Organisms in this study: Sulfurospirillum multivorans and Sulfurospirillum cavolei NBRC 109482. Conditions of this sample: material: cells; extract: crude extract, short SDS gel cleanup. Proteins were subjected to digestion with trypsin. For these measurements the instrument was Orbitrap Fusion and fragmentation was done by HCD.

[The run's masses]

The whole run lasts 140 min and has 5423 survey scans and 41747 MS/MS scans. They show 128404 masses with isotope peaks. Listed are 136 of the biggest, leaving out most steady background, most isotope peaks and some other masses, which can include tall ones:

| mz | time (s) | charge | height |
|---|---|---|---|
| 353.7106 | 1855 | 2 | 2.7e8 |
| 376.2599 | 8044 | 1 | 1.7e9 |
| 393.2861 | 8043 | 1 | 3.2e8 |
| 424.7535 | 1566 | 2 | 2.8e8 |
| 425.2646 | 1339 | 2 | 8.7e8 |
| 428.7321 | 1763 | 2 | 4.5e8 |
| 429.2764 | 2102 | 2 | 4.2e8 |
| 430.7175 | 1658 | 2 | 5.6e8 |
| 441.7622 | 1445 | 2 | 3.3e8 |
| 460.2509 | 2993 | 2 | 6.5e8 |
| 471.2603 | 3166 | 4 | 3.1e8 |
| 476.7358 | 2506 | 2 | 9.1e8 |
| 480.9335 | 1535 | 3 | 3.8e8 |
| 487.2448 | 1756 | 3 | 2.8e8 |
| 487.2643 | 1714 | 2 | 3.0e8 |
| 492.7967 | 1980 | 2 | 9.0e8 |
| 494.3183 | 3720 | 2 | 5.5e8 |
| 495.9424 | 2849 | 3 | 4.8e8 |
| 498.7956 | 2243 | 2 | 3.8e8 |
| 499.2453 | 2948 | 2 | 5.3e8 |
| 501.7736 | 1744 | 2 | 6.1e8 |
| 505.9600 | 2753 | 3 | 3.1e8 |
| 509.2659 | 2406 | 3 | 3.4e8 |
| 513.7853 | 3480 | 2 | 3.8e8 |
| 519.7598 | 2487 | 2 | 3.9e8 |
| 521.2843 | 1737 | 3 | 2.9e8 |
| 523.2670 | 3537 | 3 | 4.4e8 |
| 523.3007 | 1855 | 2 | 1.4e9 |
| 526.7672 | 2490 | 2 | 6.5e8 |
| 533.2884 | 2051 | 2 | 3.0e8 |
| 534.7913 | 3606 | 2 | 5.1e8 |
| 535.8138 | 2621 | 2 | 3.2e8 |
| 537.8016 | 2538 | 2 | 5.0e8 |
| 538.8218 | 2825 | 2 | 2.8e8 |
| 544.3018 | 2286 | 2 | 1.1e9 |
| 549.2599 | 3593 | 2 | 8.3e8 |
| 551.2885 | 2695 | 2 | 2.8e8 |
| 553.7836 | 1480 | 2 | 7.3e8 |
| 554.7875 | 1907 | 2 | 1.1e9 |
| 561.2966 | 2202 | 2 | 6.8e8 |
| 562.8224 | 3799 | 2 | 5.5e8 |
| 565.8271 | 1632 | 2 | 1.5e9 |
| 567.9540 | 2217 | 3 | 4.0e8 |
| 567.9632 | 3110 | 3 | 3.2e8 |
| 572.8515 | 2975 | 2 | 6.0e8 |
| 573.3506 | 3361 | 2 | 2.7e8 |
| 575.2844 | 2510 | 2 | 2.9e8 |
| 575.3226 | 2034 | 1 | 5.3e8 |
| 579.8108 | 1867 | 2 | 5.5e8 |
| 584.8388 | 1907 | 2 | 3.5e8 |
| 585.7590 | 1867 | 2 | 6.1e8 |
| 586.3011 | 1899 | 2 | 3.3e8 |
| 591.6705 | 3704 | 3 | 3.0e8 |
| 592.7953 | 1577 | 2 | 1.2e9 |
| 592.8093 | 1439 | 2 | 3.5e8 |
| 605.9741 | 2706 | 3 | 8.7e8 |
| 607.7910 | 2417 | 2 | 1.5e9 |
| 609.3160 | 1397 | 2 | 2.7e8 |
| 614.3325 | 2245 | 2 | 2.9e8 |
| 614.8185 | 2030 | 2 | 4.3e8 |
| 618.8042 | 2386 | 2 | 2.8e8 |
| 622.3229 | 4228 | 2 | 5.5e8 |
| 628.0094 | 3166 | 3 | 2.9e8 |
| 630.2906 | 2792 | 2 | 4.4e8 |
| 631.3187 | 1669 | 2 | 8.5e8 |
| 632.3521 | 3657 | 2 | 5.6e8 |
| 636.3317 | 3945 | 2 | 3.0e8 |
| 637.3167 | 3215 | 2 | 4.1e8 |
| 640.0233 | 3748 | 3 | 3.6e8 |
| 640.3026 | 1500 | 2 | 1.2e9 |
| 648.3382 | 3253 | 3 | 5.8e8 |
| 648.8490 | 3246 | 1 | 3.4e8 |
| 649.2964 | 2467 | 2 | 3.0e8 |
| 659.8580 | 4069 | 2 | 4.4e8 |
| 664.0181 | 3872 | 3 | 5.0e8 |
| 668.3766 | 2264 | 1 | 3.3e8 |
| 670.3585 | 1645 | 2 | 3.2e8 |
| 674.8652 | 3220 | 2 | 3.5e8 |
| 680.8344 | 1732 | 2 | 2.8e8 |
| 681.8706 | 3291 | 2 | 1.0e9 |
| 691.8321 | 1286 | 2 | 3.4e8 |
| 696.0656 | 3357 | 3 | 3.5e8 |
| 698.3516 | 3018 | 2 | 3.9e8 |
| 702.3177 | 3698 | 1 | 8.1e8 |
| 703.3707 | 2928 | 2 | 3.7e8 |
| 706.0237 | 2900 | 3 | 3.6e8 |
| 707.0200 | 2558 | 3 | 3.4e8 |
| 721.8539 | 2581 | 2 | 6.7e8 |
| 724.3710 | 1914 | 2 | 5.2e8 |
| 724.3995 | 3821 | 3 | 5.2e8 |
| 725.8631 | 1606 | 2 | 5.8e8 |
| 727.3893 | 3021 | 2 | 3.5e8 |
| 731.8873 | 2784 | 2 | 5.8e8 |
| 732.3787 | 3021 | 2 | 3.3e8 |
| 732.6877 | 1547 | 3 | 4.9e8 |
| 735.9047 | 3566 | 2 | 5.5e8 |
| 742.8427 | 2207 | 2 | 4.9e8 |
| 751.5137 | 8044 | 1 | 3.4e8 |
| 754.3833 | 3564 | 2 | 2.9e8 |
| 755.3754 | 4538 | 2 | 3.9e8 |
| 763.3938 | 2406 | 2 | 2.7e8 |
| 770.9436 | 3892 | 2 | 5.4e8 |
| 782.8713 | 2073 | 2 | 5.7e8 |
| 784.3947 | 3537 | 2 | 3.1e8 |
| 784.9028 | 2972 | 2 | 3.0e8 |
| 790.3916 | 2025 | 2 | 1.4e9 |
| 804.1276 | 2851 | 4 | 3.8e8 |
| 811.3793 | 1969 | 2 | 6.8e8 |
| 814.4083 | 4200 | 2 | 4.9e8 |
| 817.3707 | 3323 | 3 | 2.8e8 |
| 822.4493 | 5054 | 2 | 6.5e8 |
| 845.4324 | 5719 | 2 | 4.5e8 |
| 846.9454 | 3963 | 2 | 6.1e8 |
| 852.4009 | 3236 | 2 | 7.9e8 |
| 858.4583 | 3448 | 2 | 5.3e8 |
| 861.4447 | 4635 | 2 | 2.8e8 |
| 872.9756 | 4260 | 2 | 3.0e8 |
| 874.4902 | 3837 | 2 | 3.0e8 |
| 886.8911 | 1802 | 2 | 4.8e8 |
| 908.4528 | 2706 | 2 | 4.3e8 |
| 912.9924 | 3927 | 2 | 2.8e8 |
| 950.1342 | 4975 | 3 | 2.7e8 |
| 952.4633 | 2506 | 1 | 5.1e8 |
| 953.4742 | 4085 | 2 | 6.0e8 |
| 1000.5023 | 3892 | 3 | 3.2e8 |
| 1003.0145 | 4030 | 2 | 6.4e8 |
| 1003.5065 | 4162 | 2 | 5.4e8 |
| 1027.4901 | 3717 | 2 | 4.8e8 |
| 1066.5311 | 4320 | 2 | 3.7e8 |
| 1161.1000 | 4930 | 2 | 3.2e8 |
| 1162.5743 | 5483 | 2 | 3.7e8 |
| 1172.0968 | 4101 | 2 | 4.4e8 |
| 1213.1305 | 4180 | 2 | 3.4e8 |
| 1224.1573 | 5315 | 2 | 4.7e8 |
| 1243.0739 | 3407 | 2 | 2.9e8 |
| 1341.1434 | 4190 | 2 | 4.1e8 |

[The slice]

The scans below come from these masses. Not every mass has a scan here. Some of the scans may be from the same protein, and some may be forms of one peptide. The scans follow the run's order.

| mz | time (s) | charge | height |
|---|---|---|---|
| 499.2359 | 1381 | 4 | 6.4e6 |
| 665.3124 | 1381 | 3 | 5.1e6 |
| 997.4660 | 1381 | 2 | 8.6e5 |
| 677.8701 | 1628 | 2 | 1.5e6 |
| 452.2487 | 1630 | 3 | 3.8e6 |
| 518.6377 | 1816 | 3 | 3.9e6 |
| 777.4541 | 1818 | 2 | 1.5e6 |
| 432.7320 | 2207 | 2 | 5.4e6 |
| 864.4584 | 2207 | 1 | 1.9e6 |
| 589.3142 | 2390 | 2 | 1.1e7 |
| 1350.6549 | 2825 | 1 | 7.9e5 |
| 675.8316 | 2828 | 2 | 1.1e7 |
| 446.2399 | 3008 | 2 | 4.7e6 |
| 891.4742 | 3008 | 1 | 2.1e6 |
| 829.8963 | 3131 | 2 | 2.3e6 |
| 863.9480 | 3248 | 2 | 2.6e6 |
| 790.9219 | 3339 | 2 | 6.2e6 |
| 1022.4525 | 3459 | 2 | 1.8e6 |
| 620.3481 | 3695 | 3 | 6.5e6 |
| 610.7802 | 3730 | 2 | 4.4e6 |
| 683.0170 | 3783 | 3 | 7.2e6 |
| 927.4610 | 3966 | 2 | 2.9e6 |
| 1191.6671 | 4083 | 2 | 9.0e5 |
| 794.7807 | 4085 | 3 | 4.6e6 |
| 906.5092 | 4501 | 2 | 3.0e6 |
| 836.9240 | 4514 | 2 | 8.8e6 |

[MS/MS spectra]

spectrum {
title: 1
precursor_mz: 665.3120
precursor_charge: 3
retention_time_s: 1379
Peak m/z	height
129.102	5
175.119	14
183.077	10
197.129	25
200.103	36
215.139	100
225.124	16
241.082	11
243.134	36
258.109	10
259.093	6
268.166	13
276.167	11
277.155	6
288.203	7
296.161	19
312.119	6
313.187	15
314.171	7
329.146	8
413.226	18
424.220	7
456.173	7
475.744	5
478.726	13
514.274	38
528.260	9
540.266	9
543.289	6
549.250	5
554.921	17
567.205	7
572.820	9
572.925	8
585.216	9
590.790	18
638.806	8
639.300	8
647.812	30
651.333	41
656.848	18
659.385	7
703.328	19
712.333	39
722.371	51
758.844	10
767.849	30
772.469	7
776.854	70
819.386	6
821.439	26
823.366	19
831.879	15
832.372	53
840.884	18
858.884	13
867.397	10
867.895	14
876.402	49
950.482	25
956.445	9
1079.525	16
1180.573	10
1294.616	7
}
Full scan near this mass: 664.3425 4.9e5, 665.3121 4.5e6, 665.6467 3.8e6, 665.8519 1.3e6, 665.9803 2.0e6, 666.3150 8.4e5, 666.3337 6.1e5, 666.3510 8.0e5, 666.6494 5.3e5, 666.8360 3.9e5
Proposed peptide: ELAQEENTEEVAHTHTR
How sure: 99%
Alternative assignments: none in contention
Source protein: Ferredoxin thioredoxin reductase-like protein (SMUL_0948, A0AA86AK55)
Explained peaks:
215.139: a2+
776.854: y13++
832.372: y14-NH3++
722.371: y6+
876.402: y15++
651.333: y5+
712.333: y12++
514.274: y4+
243.134: b2+
200.103: internal AQ
767.849: y13-H2O++
647.812: y11++
821.439: y7+
950.482: y8+
296.161: b3-H2O+
703.328: y12-H2O++
840.884: y14++
590.790: y10++
413.226: y3+
225.124: b2-H2O+
1079.525: y9+
831.879: y14-H2O++
313.187: internal LAQ
867.895: y15-NH3++
175.119: y1+
276.167: y2+
241.082: internal EE-H2O
867.397: y15-H2O++
1180.573: y10+
258.109: internal QE
540.266: y9++
639.300: y11-NH3++
329.146: internal AQE
638.806: y11-H2O++
424.220: b4-H2O+
314.171: b3+
1294.616: y11+
259.093: internal EE
475.744: y8++

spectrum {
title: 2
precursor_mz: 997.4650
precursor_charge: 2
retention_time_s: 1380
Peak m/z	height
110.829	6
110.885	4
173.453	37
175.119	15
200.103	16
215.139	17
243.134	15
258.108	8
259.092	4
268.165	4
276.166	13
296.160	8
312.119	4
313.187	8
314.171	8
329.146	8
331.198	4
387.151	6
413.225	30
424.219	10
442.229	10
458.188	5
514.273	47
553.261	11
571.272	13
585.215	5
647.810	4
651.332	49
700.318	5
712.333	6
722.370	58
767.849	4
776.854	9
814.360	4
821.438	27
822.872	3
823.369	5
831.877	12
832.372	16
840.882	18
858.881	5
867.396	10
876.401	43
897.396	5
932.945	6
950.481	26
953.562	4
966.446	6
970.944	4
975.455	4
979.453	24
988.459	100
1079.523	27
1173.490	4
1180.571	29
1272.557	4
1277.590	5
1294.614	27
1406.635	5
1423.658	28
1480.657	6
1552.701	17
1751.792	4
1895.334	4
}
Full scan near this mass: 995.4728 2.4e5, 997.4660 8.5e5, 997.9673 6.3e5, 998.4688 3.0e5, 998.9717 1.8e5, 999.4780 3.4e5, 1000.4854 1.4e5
The same neutral mass as scan 1, at another charge and at about the same time. Recurring here: that scan's y9+, y10+, y11+, y11++, y12++, y13++, y14++ and y15++.
Proposed peptide: ELAQEENTEEVAHTHTR
How sure: 99%
Alternative assignments: none in contention
Source protein: Ferredoxin thioredoxin reductase-like protein (SMUL_0948, A0AA86AK55)
Explained peaks:
988.459: prec-H2O++
722.370: y6+
651.332: y5+
514.273: y4+
876.401: y15++
413.225: y3+
1180.571: y10+
1423.658: y12+
1079.523: y9+
1294.614: y11+
821.438: y7+
950.481: y8+
840.882: y14++
1552.701: y13+
215.139: a2+
832.372: y14-NH3++
200.103: internal AQ
243.134: b2+
175.119: y1+
276.166: y2+
571.272: b5+
831.877: y14-H2O++
553.261: b5-H2O+
867.396: y15-H2O++
424.219: b4-H2O+
442.229: b4+
776.854: y13++
296.160: b3-H2O+
313.187: internal LAQ
329.146: internal AQE
314.171: b3+
258.108: internal QE
712.333: y12++
1480.657: b13+
932.945: y16++
387.151: internal QEE
458.188: internal AQEE
897.396: b8-H2O+
1406.635: y12-NH3+
700.318: b6+
1277.590: y11-NH3+
1751.792: y15+
1173.490: b10+
767.849: y13-H2O++
647.810: y11++
1272.557: b11+
814.360: b7+
259.092: internal EE

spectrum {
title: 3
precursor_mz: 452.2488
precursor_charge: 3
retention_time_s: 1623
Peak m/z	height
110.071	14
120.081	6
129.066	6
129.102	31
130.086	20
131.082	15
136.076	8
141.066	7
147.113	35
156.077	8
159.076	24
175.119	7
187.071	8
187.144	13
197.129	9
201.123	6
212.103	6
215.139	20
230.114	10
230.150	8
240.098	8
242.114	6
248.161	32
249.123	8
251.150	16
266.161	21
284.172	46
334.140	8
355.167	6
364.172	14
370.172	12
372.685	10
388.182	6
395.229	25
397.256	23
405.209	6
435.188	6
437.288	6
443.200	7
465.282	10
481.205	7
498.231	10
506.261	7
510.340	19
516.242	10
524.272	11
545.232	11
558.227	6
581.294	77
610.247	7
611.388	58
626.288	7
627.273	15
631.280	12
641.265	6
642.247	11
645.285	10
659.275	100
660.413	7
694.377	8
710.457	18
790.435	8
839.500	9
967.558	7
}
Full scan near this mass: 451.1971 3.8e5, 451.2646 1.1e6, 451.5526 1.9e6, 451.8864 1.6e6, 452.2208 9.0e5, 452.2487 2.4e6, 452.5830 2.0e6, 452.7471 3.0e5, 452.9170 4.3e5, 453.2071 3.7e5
Proposed peptide: TGTQQEVTLLHK
How sure: 99%
Alternative assignments: none in contention
Source protein: Membrane protein (SMUL_0711, A0AA86DYT6)
Explained peaks:
611.388: y5+
284.172: y2+
147.113: y1+
129.102: y1-H2O+
159.076: b2+
397.256: y3+
266.161: y2-H2O+
130.086: y1-NH3+
510.340: y4+
710.457: y6+
627.273: b6-H2O+
131.082: a2+
110.071: Imm-H
370.172: b4-H2O+
516.242: b5+
645.285: b6+
498.231: b5-H2O+
465.282: internal TLLH
839.500: y7+
967.558: y8+
141.066: b2-H2O+
388.182: b4+
242.114: b3-H2O+
Looks chimeric with: TDRDGNIGEFTK [z=3] - y2+ 248.161, y3+ 395.229, y4+ 524.272, b5+ 545.232, y5+ 581.294, b6+ 659.275, y6+ 694.377

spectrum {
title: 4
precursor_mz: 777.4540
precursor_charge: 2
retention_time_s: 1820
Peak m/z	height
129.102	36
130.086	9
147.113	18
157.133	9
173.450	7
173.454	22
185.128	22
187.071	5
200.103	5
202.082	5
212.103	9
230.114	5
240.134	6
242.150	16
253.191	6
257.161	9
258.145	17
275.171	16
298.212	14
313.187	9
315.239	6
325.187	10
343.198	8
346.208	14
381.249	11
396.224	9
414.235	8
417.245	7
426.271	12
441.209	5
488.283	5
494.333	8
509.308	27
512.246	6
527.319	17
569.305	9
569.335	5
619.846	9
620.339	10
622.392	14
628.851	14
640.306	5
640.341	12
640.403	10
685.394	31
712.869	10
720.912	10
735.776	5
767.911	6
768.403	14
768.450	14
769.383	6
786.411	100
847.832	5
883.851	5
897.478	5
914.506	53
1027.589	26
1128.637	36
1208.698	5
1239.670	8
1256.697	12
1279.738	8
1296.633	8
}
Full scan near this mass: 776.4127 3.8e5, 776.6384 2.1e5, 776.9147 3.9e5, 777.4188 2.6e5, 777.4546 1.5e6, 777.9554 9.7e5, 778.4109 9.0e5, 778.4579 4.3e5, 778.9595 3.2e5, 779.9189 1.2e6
Proposed peptide: LAIQTIKPSNAAAQK
How sure: 99%
Alternative assignments: none in contention
Source protein: Membrane protein (SMUL_0711, A0AA86DYT6)
Explained peaks:
786.411: y8+
914.506: y9+
129.102: y1-H2O+
1128.637: y11+
685.394: y13++
509.308: b5-H2O+
1027.589: y10+
185.128: b2+
147.113: y1+
258.145: y2-NH3+
527.319: b5+
275.171: y2+
242.150: internal IQ
346.208: y3+
628.851: y12++
622.392: b6-H2O+
768.403: y8-H2O+
768.450: prec-H2O++
298.212: b3+
426.271: b4+
1256.697: y12+
640.403: b6+
720.912: y14++
620.339: y12-NH3++
325.187: internal IQT-H2O
157.133: a2+
313.187: internal AIQ
130.086: y1-NH3+
257.161: y2-H2O+
619.846: y12-H2O++
212.103: internal QT-H2O
1279.738: b13+
343.198: internal IQT
1239.670: y12-NH3+
414.235: internal AIQT
417.245: y4+
512.246: internal PSNAAA
769.383: y8-NH3+
202.082: internal SN
569.335: b11++
230.114: internal QT
200.103: internal AQ
1208.698: b12+
488.283: y5+
441.209: internal PSNAA
897.478: y9-NH3+

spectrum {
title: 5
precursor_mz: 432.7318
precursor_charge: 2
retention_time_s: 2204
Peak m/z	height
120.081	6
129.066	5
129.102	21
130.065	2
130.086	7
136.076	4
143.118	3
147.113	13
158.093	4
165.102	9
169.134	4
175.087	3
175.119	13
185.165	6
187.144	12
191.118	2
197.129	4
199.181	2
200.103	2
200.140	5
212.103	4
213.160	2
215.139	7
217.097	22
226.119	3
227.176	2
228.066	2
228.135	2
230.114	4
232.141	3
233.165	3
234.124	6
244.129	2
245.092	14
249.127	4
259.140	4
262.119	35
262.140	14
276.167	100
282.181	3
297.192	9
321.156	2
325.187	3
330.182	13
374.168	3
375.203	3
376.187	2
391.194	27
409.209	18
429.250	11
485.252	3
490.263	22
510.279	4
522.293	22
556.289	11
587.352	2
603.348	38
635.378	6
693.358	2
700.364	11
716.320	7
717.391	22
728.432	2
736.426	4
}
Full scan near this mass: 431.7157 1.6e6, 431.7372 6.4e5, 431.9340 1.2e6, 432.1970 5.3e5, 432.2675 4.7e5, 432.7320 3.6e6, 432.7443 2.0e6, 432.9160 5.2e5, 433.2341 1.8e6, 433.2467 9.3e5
Proposed peptide: FNLVDTR
How sure: 99%
Alternative assignments: none in contention
Source protein: Ferredoxin thioredoxin reductase-like protein (SMUL_0948, A0AA86AK55)
Explained peaks:
276.167: y2+
603.348: y5+
262.119: b2+
391.194: y3+
717.391: y6+
490.263: y4+
245.092: b2-NH3+
175.119: y1+
700.364: y6-NH3+
234.124: a2+
185.165: internal LV-CO
120.081: Imm-F
200.140: internal NL-CO
259.140: y2-NH3+
158.093: y1-NH3+
374.168: y3-NH3+
375.203: b3+
228.135: internal NL
213.160: internal LV

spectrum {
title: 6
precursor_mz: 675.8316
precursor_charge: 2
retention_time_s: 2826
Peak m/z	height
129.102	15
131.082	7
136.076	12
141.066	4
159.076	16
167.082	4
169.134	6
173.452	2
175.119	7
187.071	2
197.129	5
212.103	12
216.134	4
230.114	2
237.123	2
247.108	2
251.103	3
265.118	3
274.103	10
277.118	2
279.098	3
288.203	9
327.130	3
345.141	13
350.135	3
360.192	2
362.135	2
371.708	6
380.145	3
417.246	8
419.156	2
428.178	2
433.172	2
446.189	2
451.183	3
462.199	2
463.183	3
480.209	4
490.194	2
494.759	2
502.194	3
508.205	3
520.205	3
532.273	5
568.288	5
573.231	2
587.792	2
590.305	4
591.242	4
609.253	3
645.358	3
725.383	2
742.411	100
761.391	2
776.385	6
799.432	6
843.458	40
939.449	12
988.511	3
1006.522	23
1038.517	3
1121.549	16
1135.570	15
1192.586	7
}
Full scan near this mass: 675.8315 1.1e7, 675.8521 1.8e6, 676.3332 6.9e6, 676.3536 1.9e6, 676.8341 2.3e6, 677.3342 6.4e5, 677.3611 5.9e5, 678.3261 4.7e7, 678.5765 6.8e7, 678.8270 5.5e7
Proposed peptide: ASADYTPIDELR
How sure: 99%
Alternative assignments: none in contention
Source protein: Membrane protein (SMUL_0711, A0AA86DYT6)
Explained peaks:
742.411: y6+
843.458: y7+
1006.522: y8+
1121.549: y9+
159.076: b2+
345.141: b4+
212.103: b3-H2O+
136.076: Imm-Y
274.103: internal SAD
288.203: y2+
417.246: y3+
131.082: a2+
175.119: y1+
1192.586: y10+
371.708: y6++
532.273: y4+
141.066: b2-H2O+
480.209: a5+
591.242: b6-H2O+
350.135: internal ADY
265.118: internal YT
645.358: y5+
609.253: b6+
279.098: internal DY
508.205: b5+
327.130: b4-H2O+
251.103: internal DY-CO
451.183: internal ADYT
380.145: internal DYT
988.511: y8-H2O+
725.383: y6-NH3+
362.135: internal DYT-H2O
237.123: internal YT-CO
187.071: internal AD
490.194: b5-H2O+
230.114: b3+
494.759: y8-H2O++
587.792: y10-H2O++
247.108: internal YT-H2O

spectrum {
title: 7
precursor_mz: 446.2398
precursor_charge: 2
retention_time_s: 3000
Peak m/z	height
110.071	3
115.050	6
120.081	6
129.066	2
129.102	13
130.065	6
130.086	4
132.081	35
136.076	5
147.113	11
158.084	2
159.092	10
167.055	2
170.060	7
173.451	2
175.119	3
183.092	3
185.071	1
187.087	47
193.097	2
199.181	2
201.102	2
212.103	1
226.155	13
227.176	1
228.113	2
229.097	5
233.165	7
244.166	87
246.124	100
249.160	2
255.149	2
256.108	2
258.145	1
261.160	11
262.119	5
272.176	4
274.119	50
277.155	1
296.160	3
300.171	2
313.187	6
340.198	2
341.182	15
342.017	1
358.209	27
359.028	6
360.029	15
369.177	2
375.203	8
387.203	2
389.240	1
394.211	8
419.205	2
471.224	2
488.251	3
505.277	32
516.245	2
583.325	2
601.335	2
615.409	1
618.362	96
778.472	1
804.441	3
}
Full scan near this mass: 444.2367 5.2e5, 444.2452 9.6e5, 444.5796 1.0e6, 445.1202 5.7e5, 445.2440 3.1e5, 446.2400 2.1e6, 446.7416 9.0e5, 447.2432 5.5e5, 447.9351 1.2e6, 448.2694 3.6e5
Proposed peptide: SWLFNPK
How sure: 99%
Alternative assignments: none in contention
Source protein: Membrane protein (SMUL_0711, A0AA86DYT6)
Explained peaks:
246.124: a2+
618.362: y5+
244.166: y2+
274.119: b2+
505.277: y4+
358.209: y3+
341.182: y3-NH3+
129.102: y1-H2O+
226.155: y2-H2O+
147.113: y1+
261.160: internal LF
159.092: Imm-W
375.203: internal LFN
394.211: y6-NH3++
233.165: internal LF-CO
120.081: Imm-F
262.119: internal FN
130.086: y1-NH3+
272.176: internal WL-CO
488.251: y4-NH3+
804.441: y6+
256.108: b2-H2O+
300.171: internal WL
340.198: y3-H2O+
387.203: b3+
601.335: y5-NH3+
212.103: internal NP

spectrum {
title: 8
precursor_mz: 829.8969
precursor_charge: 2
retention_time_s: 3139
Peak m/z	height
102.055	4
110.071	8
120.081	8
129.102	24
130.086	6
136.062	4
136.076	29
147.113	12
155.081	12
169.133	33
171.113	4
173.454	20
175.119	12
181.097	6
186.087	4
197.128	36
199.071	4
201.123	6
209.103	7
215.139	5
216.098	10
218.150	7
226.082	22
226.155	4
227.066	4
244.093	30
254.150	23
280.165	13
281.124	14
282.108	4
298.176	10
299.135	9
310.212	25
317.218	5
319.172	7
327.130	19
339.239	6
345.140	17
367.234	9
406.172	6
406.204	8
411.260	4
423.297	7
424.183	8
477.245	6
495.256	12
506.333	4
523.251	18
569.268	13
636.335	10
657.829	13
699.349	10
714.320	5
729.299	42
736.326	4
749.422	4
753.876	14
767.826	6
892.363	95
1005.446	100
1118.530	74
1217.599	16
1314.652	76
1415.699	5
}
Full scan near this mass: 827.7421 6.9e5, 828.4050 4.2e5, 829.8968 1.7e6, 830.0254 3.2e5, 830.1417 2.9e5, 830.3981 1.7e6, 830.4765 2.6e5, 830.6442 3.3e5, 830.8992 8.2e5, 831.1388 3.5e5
Proposed peptide: ENTPVILYC(cam)YSGSR
How sure: 99%
Alternative assignments: none in contention
Source protein: Ferredoxin thioredoxin reductase-like protein (SMUL_0948, A0AA86AK55)
Explained peaks:
1005.446: y8+
892.363: y7+
1314.652: y11+
1118.530: y9+
729.299: y6+
197.128: internal PV
169.133: internal PV-CO
244.093: b2+
136.076: Imm-Y
310.212: internal PVI
226.082: b2-H2O+
327.130: b3-H2O+
523.251: b5-H2O+
345.140: b3+
1217.599: y10+
280.165: internal TPV-H2O
569.268: y5+
657.829: y11++
175.119: y1+
699.349: y12-H2O++
636.335: b6-H2O+
216.098: a2+
298.176: internal TPV
424.183: b4-H2O+
406.204: y4+
423.297: internal PVIL
319.172: y3+
1415.699: y12+
749.422: b7-H2O+
411.260: internal TPVI
102.055: a1+
227.066: b2-NH3+

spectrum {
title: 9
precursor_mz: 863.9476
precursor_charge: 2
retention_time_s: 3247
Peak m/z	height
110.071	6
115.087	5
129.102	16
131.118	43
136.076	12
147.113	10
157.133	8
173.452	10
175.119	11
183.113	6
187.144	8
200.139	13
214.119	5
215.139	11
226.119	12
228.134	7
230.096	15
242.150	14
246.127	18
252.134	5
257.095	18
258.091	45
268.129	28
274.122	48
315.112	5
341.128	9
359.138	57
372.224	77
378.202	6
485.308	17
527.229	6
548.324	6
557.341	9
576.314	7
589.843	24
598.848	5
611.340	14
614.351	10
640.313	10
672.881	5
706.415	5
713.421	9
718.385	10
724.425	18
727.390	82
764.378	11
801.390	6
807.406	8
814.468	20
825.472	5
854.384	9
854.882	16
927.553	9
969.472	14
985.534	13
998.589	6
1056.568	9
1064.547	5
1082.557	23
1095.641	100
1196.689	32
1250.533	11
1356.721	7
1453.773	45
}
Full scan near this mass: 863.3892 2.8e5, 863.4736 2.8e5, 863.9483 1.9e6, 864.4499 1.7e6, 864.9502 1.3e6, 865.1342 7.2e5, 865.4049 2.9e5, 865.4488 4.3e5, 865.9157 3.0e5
Proposed peptide: LC(cam)PC(cam)TPALTVEIPQK
How sure: 99%
Alternative assignments: none in contention
Source protein: Ferredoxin thioredoxin reductase-like protein (SMUL_0948, A0AA86AK55)
Explained peaks:
1095.641: y10+
727.390: y13++
372.224: y3+
359.138: internal PC(cam)T
274.122: b2+
258.091: internal C(cam)P
1453.773: y13+
1196.689: y11+
589.843: y11-H2O++
814.468: y7+
246.127: a2+
485.308: y4+
129.102: y1-H2O+
230.096: internal C(cam)P-CO
611.340: internal PALTVE
226.119: internal PQ
215.139: internal LT
614.351: y5+
147.113: y1+
640.313: internal PC(cam)TPAL
718.385: y13-H2O++
341.128: internal PC(cam)T-H2O
713.421: y6+
927.553: y8+
187.144: internal LT-CO
807.406: y14++
1356.721: y12+
998.589: y9+
548.324: y10++
527.229: internal PC(cam)TPA
598.848: y11++

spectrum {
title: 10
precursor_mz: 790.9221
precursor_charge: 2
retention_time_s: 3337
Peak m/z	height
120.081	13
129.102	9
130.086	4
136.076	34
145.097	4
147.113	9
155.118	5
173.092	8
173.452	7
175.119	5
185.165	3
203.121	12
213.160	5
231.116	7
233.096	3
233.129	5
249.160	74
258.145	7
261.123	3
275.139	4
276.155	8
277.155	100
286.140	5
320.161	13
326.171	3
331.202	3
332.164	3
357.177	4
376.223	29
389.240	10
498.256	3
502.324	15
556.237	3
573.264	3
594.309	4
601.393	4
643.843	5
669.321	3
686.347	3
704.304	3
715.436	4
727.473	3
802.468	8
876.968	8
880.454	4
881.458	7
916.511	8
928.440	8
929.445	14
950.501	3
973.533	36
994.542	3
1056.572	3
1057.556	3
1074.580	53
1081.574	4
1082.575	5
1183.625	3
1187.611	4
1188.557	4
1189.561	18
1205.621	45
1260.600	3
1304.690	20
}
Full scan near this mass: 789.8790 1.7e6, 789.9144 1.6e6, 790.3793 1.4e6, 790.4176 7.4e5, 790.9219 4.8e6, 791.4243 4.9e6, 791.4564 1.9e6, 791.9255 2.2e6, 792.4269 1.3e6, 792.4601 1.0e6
Proposed peptide: YLVMTGNSNVLLEK
How sure: 99%
Alternative assignments: none in contention
Source protein: Membrane protein (SMUL_0711, A0AA86DYT6)
Explained peaks:
277.155: b2+
249.160: a2+
1074.580: y10+
1205.621: y11+
973.533: y9+
136.076: Imm-Y
376.223: b3+
1304.690: y12+
502.324: y4+
203.121: internal VM-CO
389.240: y3+
147.113: y1+
129.102: y1-H2O+
802.468: y7+
276.155: y2+
916.511: y8+
258.145: y2-H2O+
231.116: internal VM
643.843: y12-H2O++
213.160: internal LV
715.436: y6+
601.393: y5+
130.086: y1-NH3+
1187.611: y11-H2O+
594.309: y11-H2O++
185.165: internal LV-CO
332.164: internal VMT
1057.556: y10-NH3+
233.096: internal MT
1056.572: y10-H2O+
Looks chimeric with: TAFAPYPEGFSYTK [z=2] - b2+ 173.092, b3+ 320.161, y4+ 498.256, y8+ 928.440, y10+ 1188.557

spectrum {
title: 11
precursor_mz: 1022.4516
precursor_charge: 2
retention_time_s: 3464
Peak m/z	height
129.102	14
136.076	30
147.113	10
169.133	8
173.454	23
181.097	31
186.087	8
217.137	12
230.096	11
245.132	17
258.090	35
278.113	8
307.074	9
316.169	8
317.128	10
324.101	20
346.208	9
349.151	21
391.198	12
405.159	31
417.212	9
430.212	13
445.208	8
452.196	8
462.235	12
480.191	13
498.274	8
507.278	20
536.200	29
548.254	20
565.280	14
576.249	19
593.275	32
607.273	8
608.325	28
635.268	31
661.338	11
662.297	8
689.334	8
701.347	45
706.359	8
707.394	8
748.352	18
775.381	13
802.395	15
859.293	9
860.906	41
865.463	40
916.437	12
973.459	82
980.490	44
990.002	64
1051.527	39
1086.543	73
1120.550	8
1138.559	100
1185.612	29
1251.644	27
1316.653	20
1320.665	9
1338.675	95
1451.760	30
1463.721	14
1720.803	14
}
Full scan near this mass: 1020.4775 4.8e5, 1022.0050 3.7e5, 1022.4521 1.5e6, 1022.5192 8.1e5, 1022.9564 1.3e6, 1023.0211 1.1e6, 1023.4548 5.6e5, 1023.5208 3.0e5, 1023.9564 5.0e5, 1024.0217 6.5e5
Proposed peptide: YC(cam)PC(cam)FMVIGNTPEEQAK
How sure: 99%
Alternative assignments: none in contention
Source protein: Ferredoxin thioredoxin reductase-like protein (SMUL_0948, A0AA86AK55)
Explained peaks:
973.459: y9+
1086.543: y10+
701.347: y6+
860.906: y15++
635.268: internal PC(cam)FMV
405.159: internal PC(cam)F
136.076: Imm-Y
536.200: internal PC(cam)FM
1185.612: y11+
324.101: b2+
1316.653: y12+
748.352: internal PC(cam)FMVI
802.395: y7+
129.102: y1-H2O+
1720.803: y15+
1463.721: y13+
916.437: y8+
147.113: y1+
859.293: b6+
346.208: y3+
Looks chimeric with: LMANYISISADGTVTGTTTK [z=2] - b2+ 245.132, b3+ 316.169, b4+ 430.212, y5+ 507.278, b5+ 593.275, y6+ 608.325, b6+ 706.359, y7+ 707.394, y9+ 865.463, y10+ 980.490, y11+ 1051.527, y12+ 1138.559, y13+ 1251.644, y14+ 1338.675, y15+ 1451.760

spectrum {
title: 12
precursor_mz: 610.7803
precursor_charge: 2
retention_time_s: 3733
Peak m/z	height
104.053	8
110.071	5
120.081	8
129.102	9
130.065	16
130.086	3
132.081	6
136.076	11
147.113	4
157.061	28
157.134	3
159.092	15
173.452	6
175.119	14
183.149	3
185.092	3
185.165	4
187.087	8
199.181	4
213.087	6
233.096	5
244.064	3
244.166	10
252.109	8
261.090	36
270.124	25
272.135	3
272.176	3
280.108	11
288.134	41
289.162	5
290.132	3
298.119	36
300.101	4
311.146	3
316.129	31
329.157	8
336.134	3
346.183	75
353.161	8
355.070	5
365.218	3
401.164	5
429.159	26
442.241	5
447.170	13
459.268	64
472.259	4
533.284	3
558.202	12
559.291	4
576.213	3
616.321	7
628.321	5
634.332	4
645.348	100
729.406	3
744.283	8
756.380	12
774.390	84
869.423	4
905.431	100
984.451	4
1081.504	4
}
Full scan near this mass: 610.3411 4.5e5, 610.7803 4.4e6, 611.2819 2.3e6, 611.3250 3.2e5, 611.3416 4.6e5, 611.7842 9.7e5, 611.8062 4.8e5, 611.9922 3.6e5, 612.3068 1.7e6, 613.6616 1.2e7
Proposed peptide: EWMEWIGNR
How sure: 99%
Alternative assignments: none in contention
Source protein: Ferredoxin thioredoxin reductase-like protein (SMUL_0948, A0AA86AK55)
Explained peaks:
905.431: y7+
645.348: y5+
774.390: y6+
346.183: y3+
459.268: y4+
288.134: a2+
298.119: b2-H2O+
261.090: internal ME
316.129: b2+
429.159: b3-H2O+
159.092: Imm-W
175.119: y1+
447.170: b3+
558.202: b4-H2O+
756.380: y6-H2O+
744.283: b5-H2O+
329.157: y3-NH3+
104.053: Imm-M
628.321: y5-NH3+
289.162: y2+
233.096: internal ME-CO
442.241: y4-NH3+
576.213: b4+
272.135: y2-NH3+

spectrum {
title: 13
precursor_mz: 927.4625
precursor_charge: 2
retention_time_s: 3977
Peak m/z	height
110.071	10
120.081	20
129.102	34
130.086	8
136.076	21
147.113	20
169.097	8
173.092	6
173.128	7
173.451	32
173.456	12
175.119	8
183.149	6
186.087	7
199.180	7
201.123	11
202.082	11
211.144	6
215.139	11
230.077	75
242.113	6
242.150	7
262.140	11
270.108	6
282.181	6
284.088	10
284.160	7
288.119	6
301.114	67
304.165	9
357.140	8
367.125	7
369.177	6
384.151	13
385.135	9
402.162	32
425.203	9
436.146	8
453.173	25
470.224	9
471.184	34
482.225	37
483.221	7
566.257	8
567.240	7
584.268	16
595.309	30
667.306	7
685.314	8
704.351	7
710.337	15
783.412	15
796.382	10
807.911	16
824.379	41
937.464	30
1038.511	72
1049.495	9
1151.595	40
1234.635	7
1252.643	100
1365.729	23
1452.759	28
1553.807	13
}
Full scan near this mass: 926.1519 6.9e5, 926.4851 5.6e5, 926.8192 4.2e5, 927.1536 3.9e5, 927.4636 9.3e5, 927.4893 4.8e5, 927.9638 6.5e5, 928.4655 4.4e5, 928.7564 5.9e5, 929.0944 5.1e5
Proposed peptide: NDATSITLTINDLGYDK
How sure: 99%
Alternative assignments: none in contention
Source protein: Membrane protein (SMUL_0711, A0AA86DYT6)
Explained peaks:
1252.643: y11+
230.077: b2+
1038.511: y9+
301.114: b3+
824.379: y7+
1151.595: y10+
482.225: y4+
471.184: b5-H2O+
129.102: y1-H2O+
402.162: b4+
595.309: y5+
937.464: y8+
1452.759: y13+
1365.729: y12+
136.076: Imm-Y
147.113: y1+
584.268: b6-H2O+
710.337: y6+
1553.807: y14+
384.151: b4-H2O+
202.082: a2+
215.139: internal IT
262.140: y2+
201.123: internal SI
284.088: b3-NH3+
425.203: y3+
385.135: b4-NH3+
130.086: y1-NH3+
685.314: b7-H2O+
1234.635: y11-H2O+
173.128: internal SI-CO
173.092: internal AT
270.108: internal DAT-H2O
288.119: internal DAT

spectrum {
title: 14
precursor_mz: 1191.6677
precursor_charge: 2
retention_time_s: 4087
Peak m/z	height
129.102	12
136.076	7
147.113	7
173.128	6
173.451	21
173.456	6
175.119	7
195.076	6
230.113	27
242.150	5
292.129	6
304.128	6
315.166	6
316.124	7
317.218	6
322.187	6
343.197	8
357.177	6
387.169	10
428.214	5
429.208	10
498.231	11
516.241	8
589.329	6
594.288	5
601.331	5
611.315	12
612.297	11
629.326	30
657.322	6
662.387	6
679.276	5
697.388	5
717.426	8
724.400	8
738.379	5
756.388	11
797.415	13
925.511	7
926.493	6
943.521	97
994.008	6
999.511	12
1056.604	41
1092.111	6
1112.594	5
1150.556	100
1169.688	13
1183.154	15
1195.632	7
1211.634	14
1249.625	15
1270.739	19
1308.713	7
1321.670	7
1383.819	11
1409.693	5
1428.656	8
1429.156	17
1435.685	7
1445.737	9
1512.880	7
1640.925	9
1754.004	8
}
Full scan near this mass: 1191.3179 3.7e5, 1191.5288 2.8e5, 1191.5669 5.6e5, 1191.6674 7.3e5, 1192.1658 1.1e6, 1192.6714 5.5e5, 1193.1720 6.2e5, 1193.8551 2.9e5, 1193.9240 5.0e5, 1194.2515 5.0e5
Proposed peptide: SINSNIIQELTIIPEKNNTLK
How sure: 99%
Alternative assignments: none in contention
Source protein: Membrane protein (SMUL_0711, A0AA86DYT6)
Explained peaks:
943.521: y8+
1056.604: y9+
629.326: b6+
1270.739: y11+
1183.154: prec-NH3++
1169.688: y10+
999.511: b9+
129.102: y1-H2O+
611.315: b6-H2O+
1383.819: y12+
498.231: b5-H2O+
612.297: b6-NH3+
429.208: internal INSN
1640.925: y14+
516.241: b5+
717.426: y6+
724.400: b7-H2O+
1754.004: y15+
147.113: y1+
925.511: y8-H2O+
316.124: internal NSN
1195.632: b11-H2O+
1308.713: b12-H2O+
926.493: y8-NH3+
315.166: b3+
589.329: y5+
173.128: a2+
601.331: a6+
242.150: internal IQ
1112.594: b10+

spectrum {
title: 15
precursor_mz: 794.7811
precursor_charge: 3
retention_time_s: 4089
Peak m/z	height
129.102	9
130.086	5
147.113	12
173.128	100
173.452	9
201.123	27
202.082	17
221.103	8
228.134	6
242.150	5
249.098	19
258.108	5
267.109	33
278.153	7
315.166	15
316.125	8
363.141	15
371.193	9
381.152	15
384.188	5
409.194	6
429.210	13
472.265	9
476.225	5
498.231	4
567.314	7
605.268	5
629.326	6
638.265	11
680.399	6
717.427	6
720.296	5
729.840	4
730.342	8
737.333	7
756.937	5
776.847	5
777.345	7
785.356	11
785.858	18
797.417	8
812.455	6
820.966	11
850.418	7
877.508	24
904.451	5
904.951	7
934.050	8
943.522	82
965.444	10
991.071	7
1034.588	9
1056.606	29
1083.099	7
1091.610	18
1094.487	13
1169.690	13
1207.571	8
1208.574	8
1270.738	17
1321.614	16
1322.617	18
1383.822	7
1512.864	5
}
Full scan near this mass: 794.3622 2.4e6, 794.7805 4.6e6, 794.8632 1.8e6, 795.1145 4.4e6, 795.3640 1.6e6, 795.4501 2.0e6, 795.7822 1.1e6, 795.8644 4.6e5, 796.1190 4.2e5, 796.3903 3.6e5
The same neutral mass as scan 14, at another charge and at about the same time. The peaks in common include scan 14's b6+, y1+, y6+, y8+, y9+, y10+, y11+ and y12+.
Proposed peptide: SINSNIIQELTIIPEKNNTLK
How sure: 99%
Alternative assignments: none in contention
Source protein: Membrane protein (SMUL_0711, A0AA86DYT6)
Explained peaks:
173.128: a2+
943.522: y8+
1056.606: y9+
201.123: b2+
877.508: y15++
1091.610: y19++
1270.738: y11+
202.082: internal NS
315.166: b3+
429.210: internal INSN
1169.690: y10+
147.113: y1+
820.966: y14++
371.193: internal IQE
472.265: y8++
1034.588: y18++
129.102: y1-H2O+
934.050: y16++
316.125: internal NSN
1383.822: y12+
991.071: y17++
1083.099: y19-NH3++
629.326: b6+
812.455: y14-NH3++
228.134: internal IN
717.427: y6+
756.937: y13++
130.086: y1-NH3+
242.150: internal IQ
1512.864: y13+
258.108: internal QE
384.188: b4-H2O+
498.231: b5-H2O+

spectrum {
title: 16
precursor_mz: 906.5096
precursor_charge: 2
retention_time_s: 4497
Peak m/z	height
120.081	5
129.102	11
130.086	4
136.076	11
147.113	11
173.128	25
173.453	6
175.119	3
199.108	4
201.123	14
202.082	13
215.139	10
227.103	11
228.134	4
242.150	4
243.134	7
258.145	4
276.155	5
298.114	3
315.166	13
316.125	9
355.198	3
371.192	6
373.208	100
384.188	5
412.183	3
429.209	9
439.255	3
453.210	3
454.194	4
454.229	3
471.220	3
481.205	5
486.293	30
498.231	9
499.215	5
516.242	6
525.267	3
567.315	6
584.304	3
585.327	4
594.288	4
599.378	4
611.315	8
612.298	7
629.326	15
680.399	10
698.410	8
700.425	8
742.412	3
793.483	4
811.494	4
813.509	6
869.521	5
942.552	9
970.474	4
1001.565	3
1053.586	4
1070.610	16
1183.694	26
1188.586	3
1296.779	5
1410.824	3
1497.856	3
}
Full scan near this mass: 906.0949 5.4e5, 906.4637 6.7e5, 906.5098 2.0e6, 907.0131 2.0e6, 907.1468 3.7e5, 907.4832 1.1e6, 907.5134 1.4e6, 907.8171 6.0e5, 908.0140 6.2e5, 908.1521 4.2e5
Relative to scan 14, the neutral mass is about 570.32 Da lighter. Recurring here: that scan's b3+, b5+, b6+ and y1+. Shifted by that mass: that scan's y8+ to 373.208 (y3+ here), y9+ to 486.293 (y4+ here), y10+ to 599.378 (y5+ here), y11+ to 700.425 (y6+ here), y12+ to 813.509 (y7+ here).
Proposed peptide: SINSNIIQELTIIPEK
How sure: 99%
Alternative assignments: none in contention
Source protein: Membrane protein (SMUL_0711, A0AA86DYT6)
Explained peaks:
373.208: y3+
486.293: y4+
1183.694: y10+
173.128: a2+
1070.610: y9+
629.326: b6+
201.123: b2+
315.166: b3+
202.082: internal NS
129.102: y1-H2O+
227.103: internal PE
147.113: y1+
215.139: internal LT
498.231: b5-H2O+
429.209: internal INSN
942.552: y8+
316.125: internal NSN
611.315: b6-H2O+
700.425: y6+
243.134: internal EL
612.298: b6-NH3+
371.192: internal IQE
813.509: y7+
516.242: b5+
276.155: y2+
499.215: b5-NH3+
1296.779: y11+
384.188: b4-H2O+
258.145: y2-H2O+
228.134: internal IN
130.086: y1-NH3+
199.108: internal PE-CO
242.150: internal IQ
599.378: y5+
1053.586: y9-NH3+
355.198: y3-H2O+
298.114: internal NSN-H2O
1497.856: y13+
742.412: b7+
1410.824: y12+

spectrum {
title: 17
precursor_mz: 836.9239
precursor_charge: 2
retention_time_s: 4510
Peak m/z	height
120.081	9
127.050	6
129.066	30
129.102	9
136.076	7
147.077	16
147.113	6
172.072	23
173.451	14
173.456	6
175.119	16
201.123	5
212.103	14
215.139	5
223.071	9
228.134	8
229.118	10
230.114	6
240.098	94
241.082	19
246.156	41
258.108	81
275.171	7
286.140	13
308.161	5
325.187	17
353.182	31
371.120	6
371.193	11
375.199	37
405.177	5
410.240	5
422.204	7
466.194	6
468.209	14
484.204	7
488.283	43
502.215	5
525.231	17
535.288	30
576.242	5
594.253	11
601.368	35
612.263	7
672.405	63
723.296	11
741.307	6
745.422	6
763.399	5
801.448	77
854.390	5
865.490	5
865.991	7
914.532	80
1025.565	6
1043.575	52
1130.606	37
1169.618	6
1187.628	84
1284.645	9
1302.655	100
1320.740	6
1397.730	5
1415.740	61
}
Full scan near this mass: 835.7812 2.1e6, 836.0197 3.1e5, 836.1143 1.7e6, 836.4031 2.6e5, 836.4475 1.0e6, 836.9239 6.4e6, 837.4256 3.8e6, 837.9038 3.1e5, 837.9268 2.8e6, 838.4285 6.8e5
Proposed peptide: EQLDGSELEALLEAR
How sure: 99%
Alternative assignments: none in contention
Source protein: Ferredoxin thioredoxin reductase-like protein (SMUL_0948, A0AA86AK55)
Explained peaks:
1302.655: y12+
240.098: b2-H2O+
1187.628: y11+
258.108: b2+
914.532: y8+
801.448: y7+
672.405: y6+
1415.740: y13+
1043.575: y9+
488.283: y4+
246.156: y2+
375.199: y3+
1130.606: y10+
601.368: y5+
353.182: b3-H2O+
241.082: b2-NH3+
525.231: b5-H2O+
175.119: y1+
468.209: b4-H2O+
286.140: internal LDG
371.193: b3+
229.118: internal LD
1284.645: y12-H2O+
612.263: b6-H2O+
741.307: b7-H2O+
1169.618: y11-H2O+
1025.565: y9-H2O+
230.114: a2+
201.123: internal LD-CO
1397.730: y13-H2O+
854.390: b8-H2O+
763.399: y14-H2O++

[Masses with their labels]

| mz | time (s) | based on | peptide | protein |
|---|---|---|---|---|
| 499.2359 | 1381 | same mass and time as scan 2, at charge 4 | ELAQEENTEEVAHTHTR | Ferredoxin thioredoxin reductase-like protein (A0AA86AK55) |
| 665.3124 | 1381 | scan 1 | ELAQEENTEEVAHTHTR | Ferredoxin thioredoxin reductase-like protein (A0AA86AK55) |
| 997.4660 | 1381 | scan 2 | ELAQEENTEEVAHTHTR | Ferredoxin thioredoxin reductase-like protein (A0AA86AK55) |
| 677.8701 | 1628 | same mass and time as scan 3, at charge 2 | TGTQQEVTLLHK | Membrane protein (A0AA86DYT6) |
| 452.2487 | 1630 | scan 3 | TGTQQEVTLLHK | Membrane protein (A0AA86DYT6) |
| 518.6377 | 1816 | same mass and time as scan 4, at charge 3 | LAIQTIKPSNAAAQK | Membrane protein (A0AA86DYT6) |
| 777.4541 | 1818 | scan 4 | LAIQTIKPSNAAAQK | Membrane protein (A0AA86DYT6) |
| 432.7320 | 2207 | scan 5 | FNLVDTR | Ferredoxin thioredoxin reductase-like protein (A0AA86AK55) |
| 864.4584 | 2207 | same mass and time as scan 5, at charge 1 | FNLVDTR | Ferredoxin thioredoxin reductase-like protein (A0AA86AK55) |
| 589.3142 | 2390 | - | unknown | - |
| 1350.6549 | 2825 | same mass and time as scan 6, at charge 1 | ASADYTPIDELR | Membrane protein (A0AA86DYT6) |
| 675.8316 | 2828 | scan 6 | ASADYTPIDELR | Membrane protein (A0AA86DYT6) |
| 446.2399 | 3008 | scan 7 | SWLFNPK | Membrane protein (A0AA86DYT6) |
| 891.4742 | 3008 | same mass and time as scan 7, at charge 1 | SWLFNPK | Membrane protein (A0AA86DYT6) |
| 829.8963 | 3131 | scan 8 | ENTPVILYC(cam)YSGSR | Ferredoxin thioredoxin reductase-like protein (A0AA86AK55) |
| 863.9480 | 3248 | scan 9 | LC(cam)PC(cam)TPALTVEIPQK | Ferredoxin thioredoxin reductase-like protein (A0AA86AK55) |
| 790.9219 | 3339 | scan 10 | YLVMTGNSNVLLEK | Membrane protein (A0AA86DYT6) |
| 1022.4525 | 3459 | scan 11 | YC(cam)PC(cam)FMVIGNTPEEQAK | Ferredoxin thioredoxin reductase-like protein (A0AA86AK55) |
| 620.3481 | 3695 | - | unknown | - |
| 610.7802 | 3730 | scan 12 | EWMEWIGNR | Ferredoxin thioredoxin reductase-like protein (A0AA86AK55) |
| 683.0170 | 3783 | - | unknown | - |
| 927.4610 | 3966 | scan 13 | NDATSITLTINDLGYDK | Membrane protein (A0AA86DYT6) |
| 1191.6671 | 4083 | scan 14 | SINSNIIQELTIIPEKNNTLK | Membrane protein (A0AA86DYT6) |
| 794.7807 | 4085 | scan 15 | SINSNIIQELTIIPEKNNTLK | Membrane protein (A0AA86DYT6) |
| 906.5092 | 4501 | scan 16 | SINSNIIQELTIIPEK | Membrane protein (A0AA86DYT6) |
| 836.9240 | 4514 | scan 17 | EQLDGSELEALLEAR | Ferredoxin thioredoxin reductase-like protein (A0AA86AK55) |

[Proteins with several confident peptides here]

- Scans 1, 2, 5, 8, 9, 11, 12 and 17: 7 peptides of Ferredoxin thioredoxin reductase-like protein (SMUL_0948, A0AA86AK55). These scans cover residues 59-75, 80-94, 110-126, 140-154, 161-176 and 200-213 of its 247 residues.
- Scans 3, 4, 6, 7, 10, 13, 14, 15 and 16: 8 peptides of Membrane protein (SMUL_0711, A0AA86DYT6). These scans cover residues 49-65, 70-90, 170-184, 188-206, 225-238 and 279-290 of its 290 residues.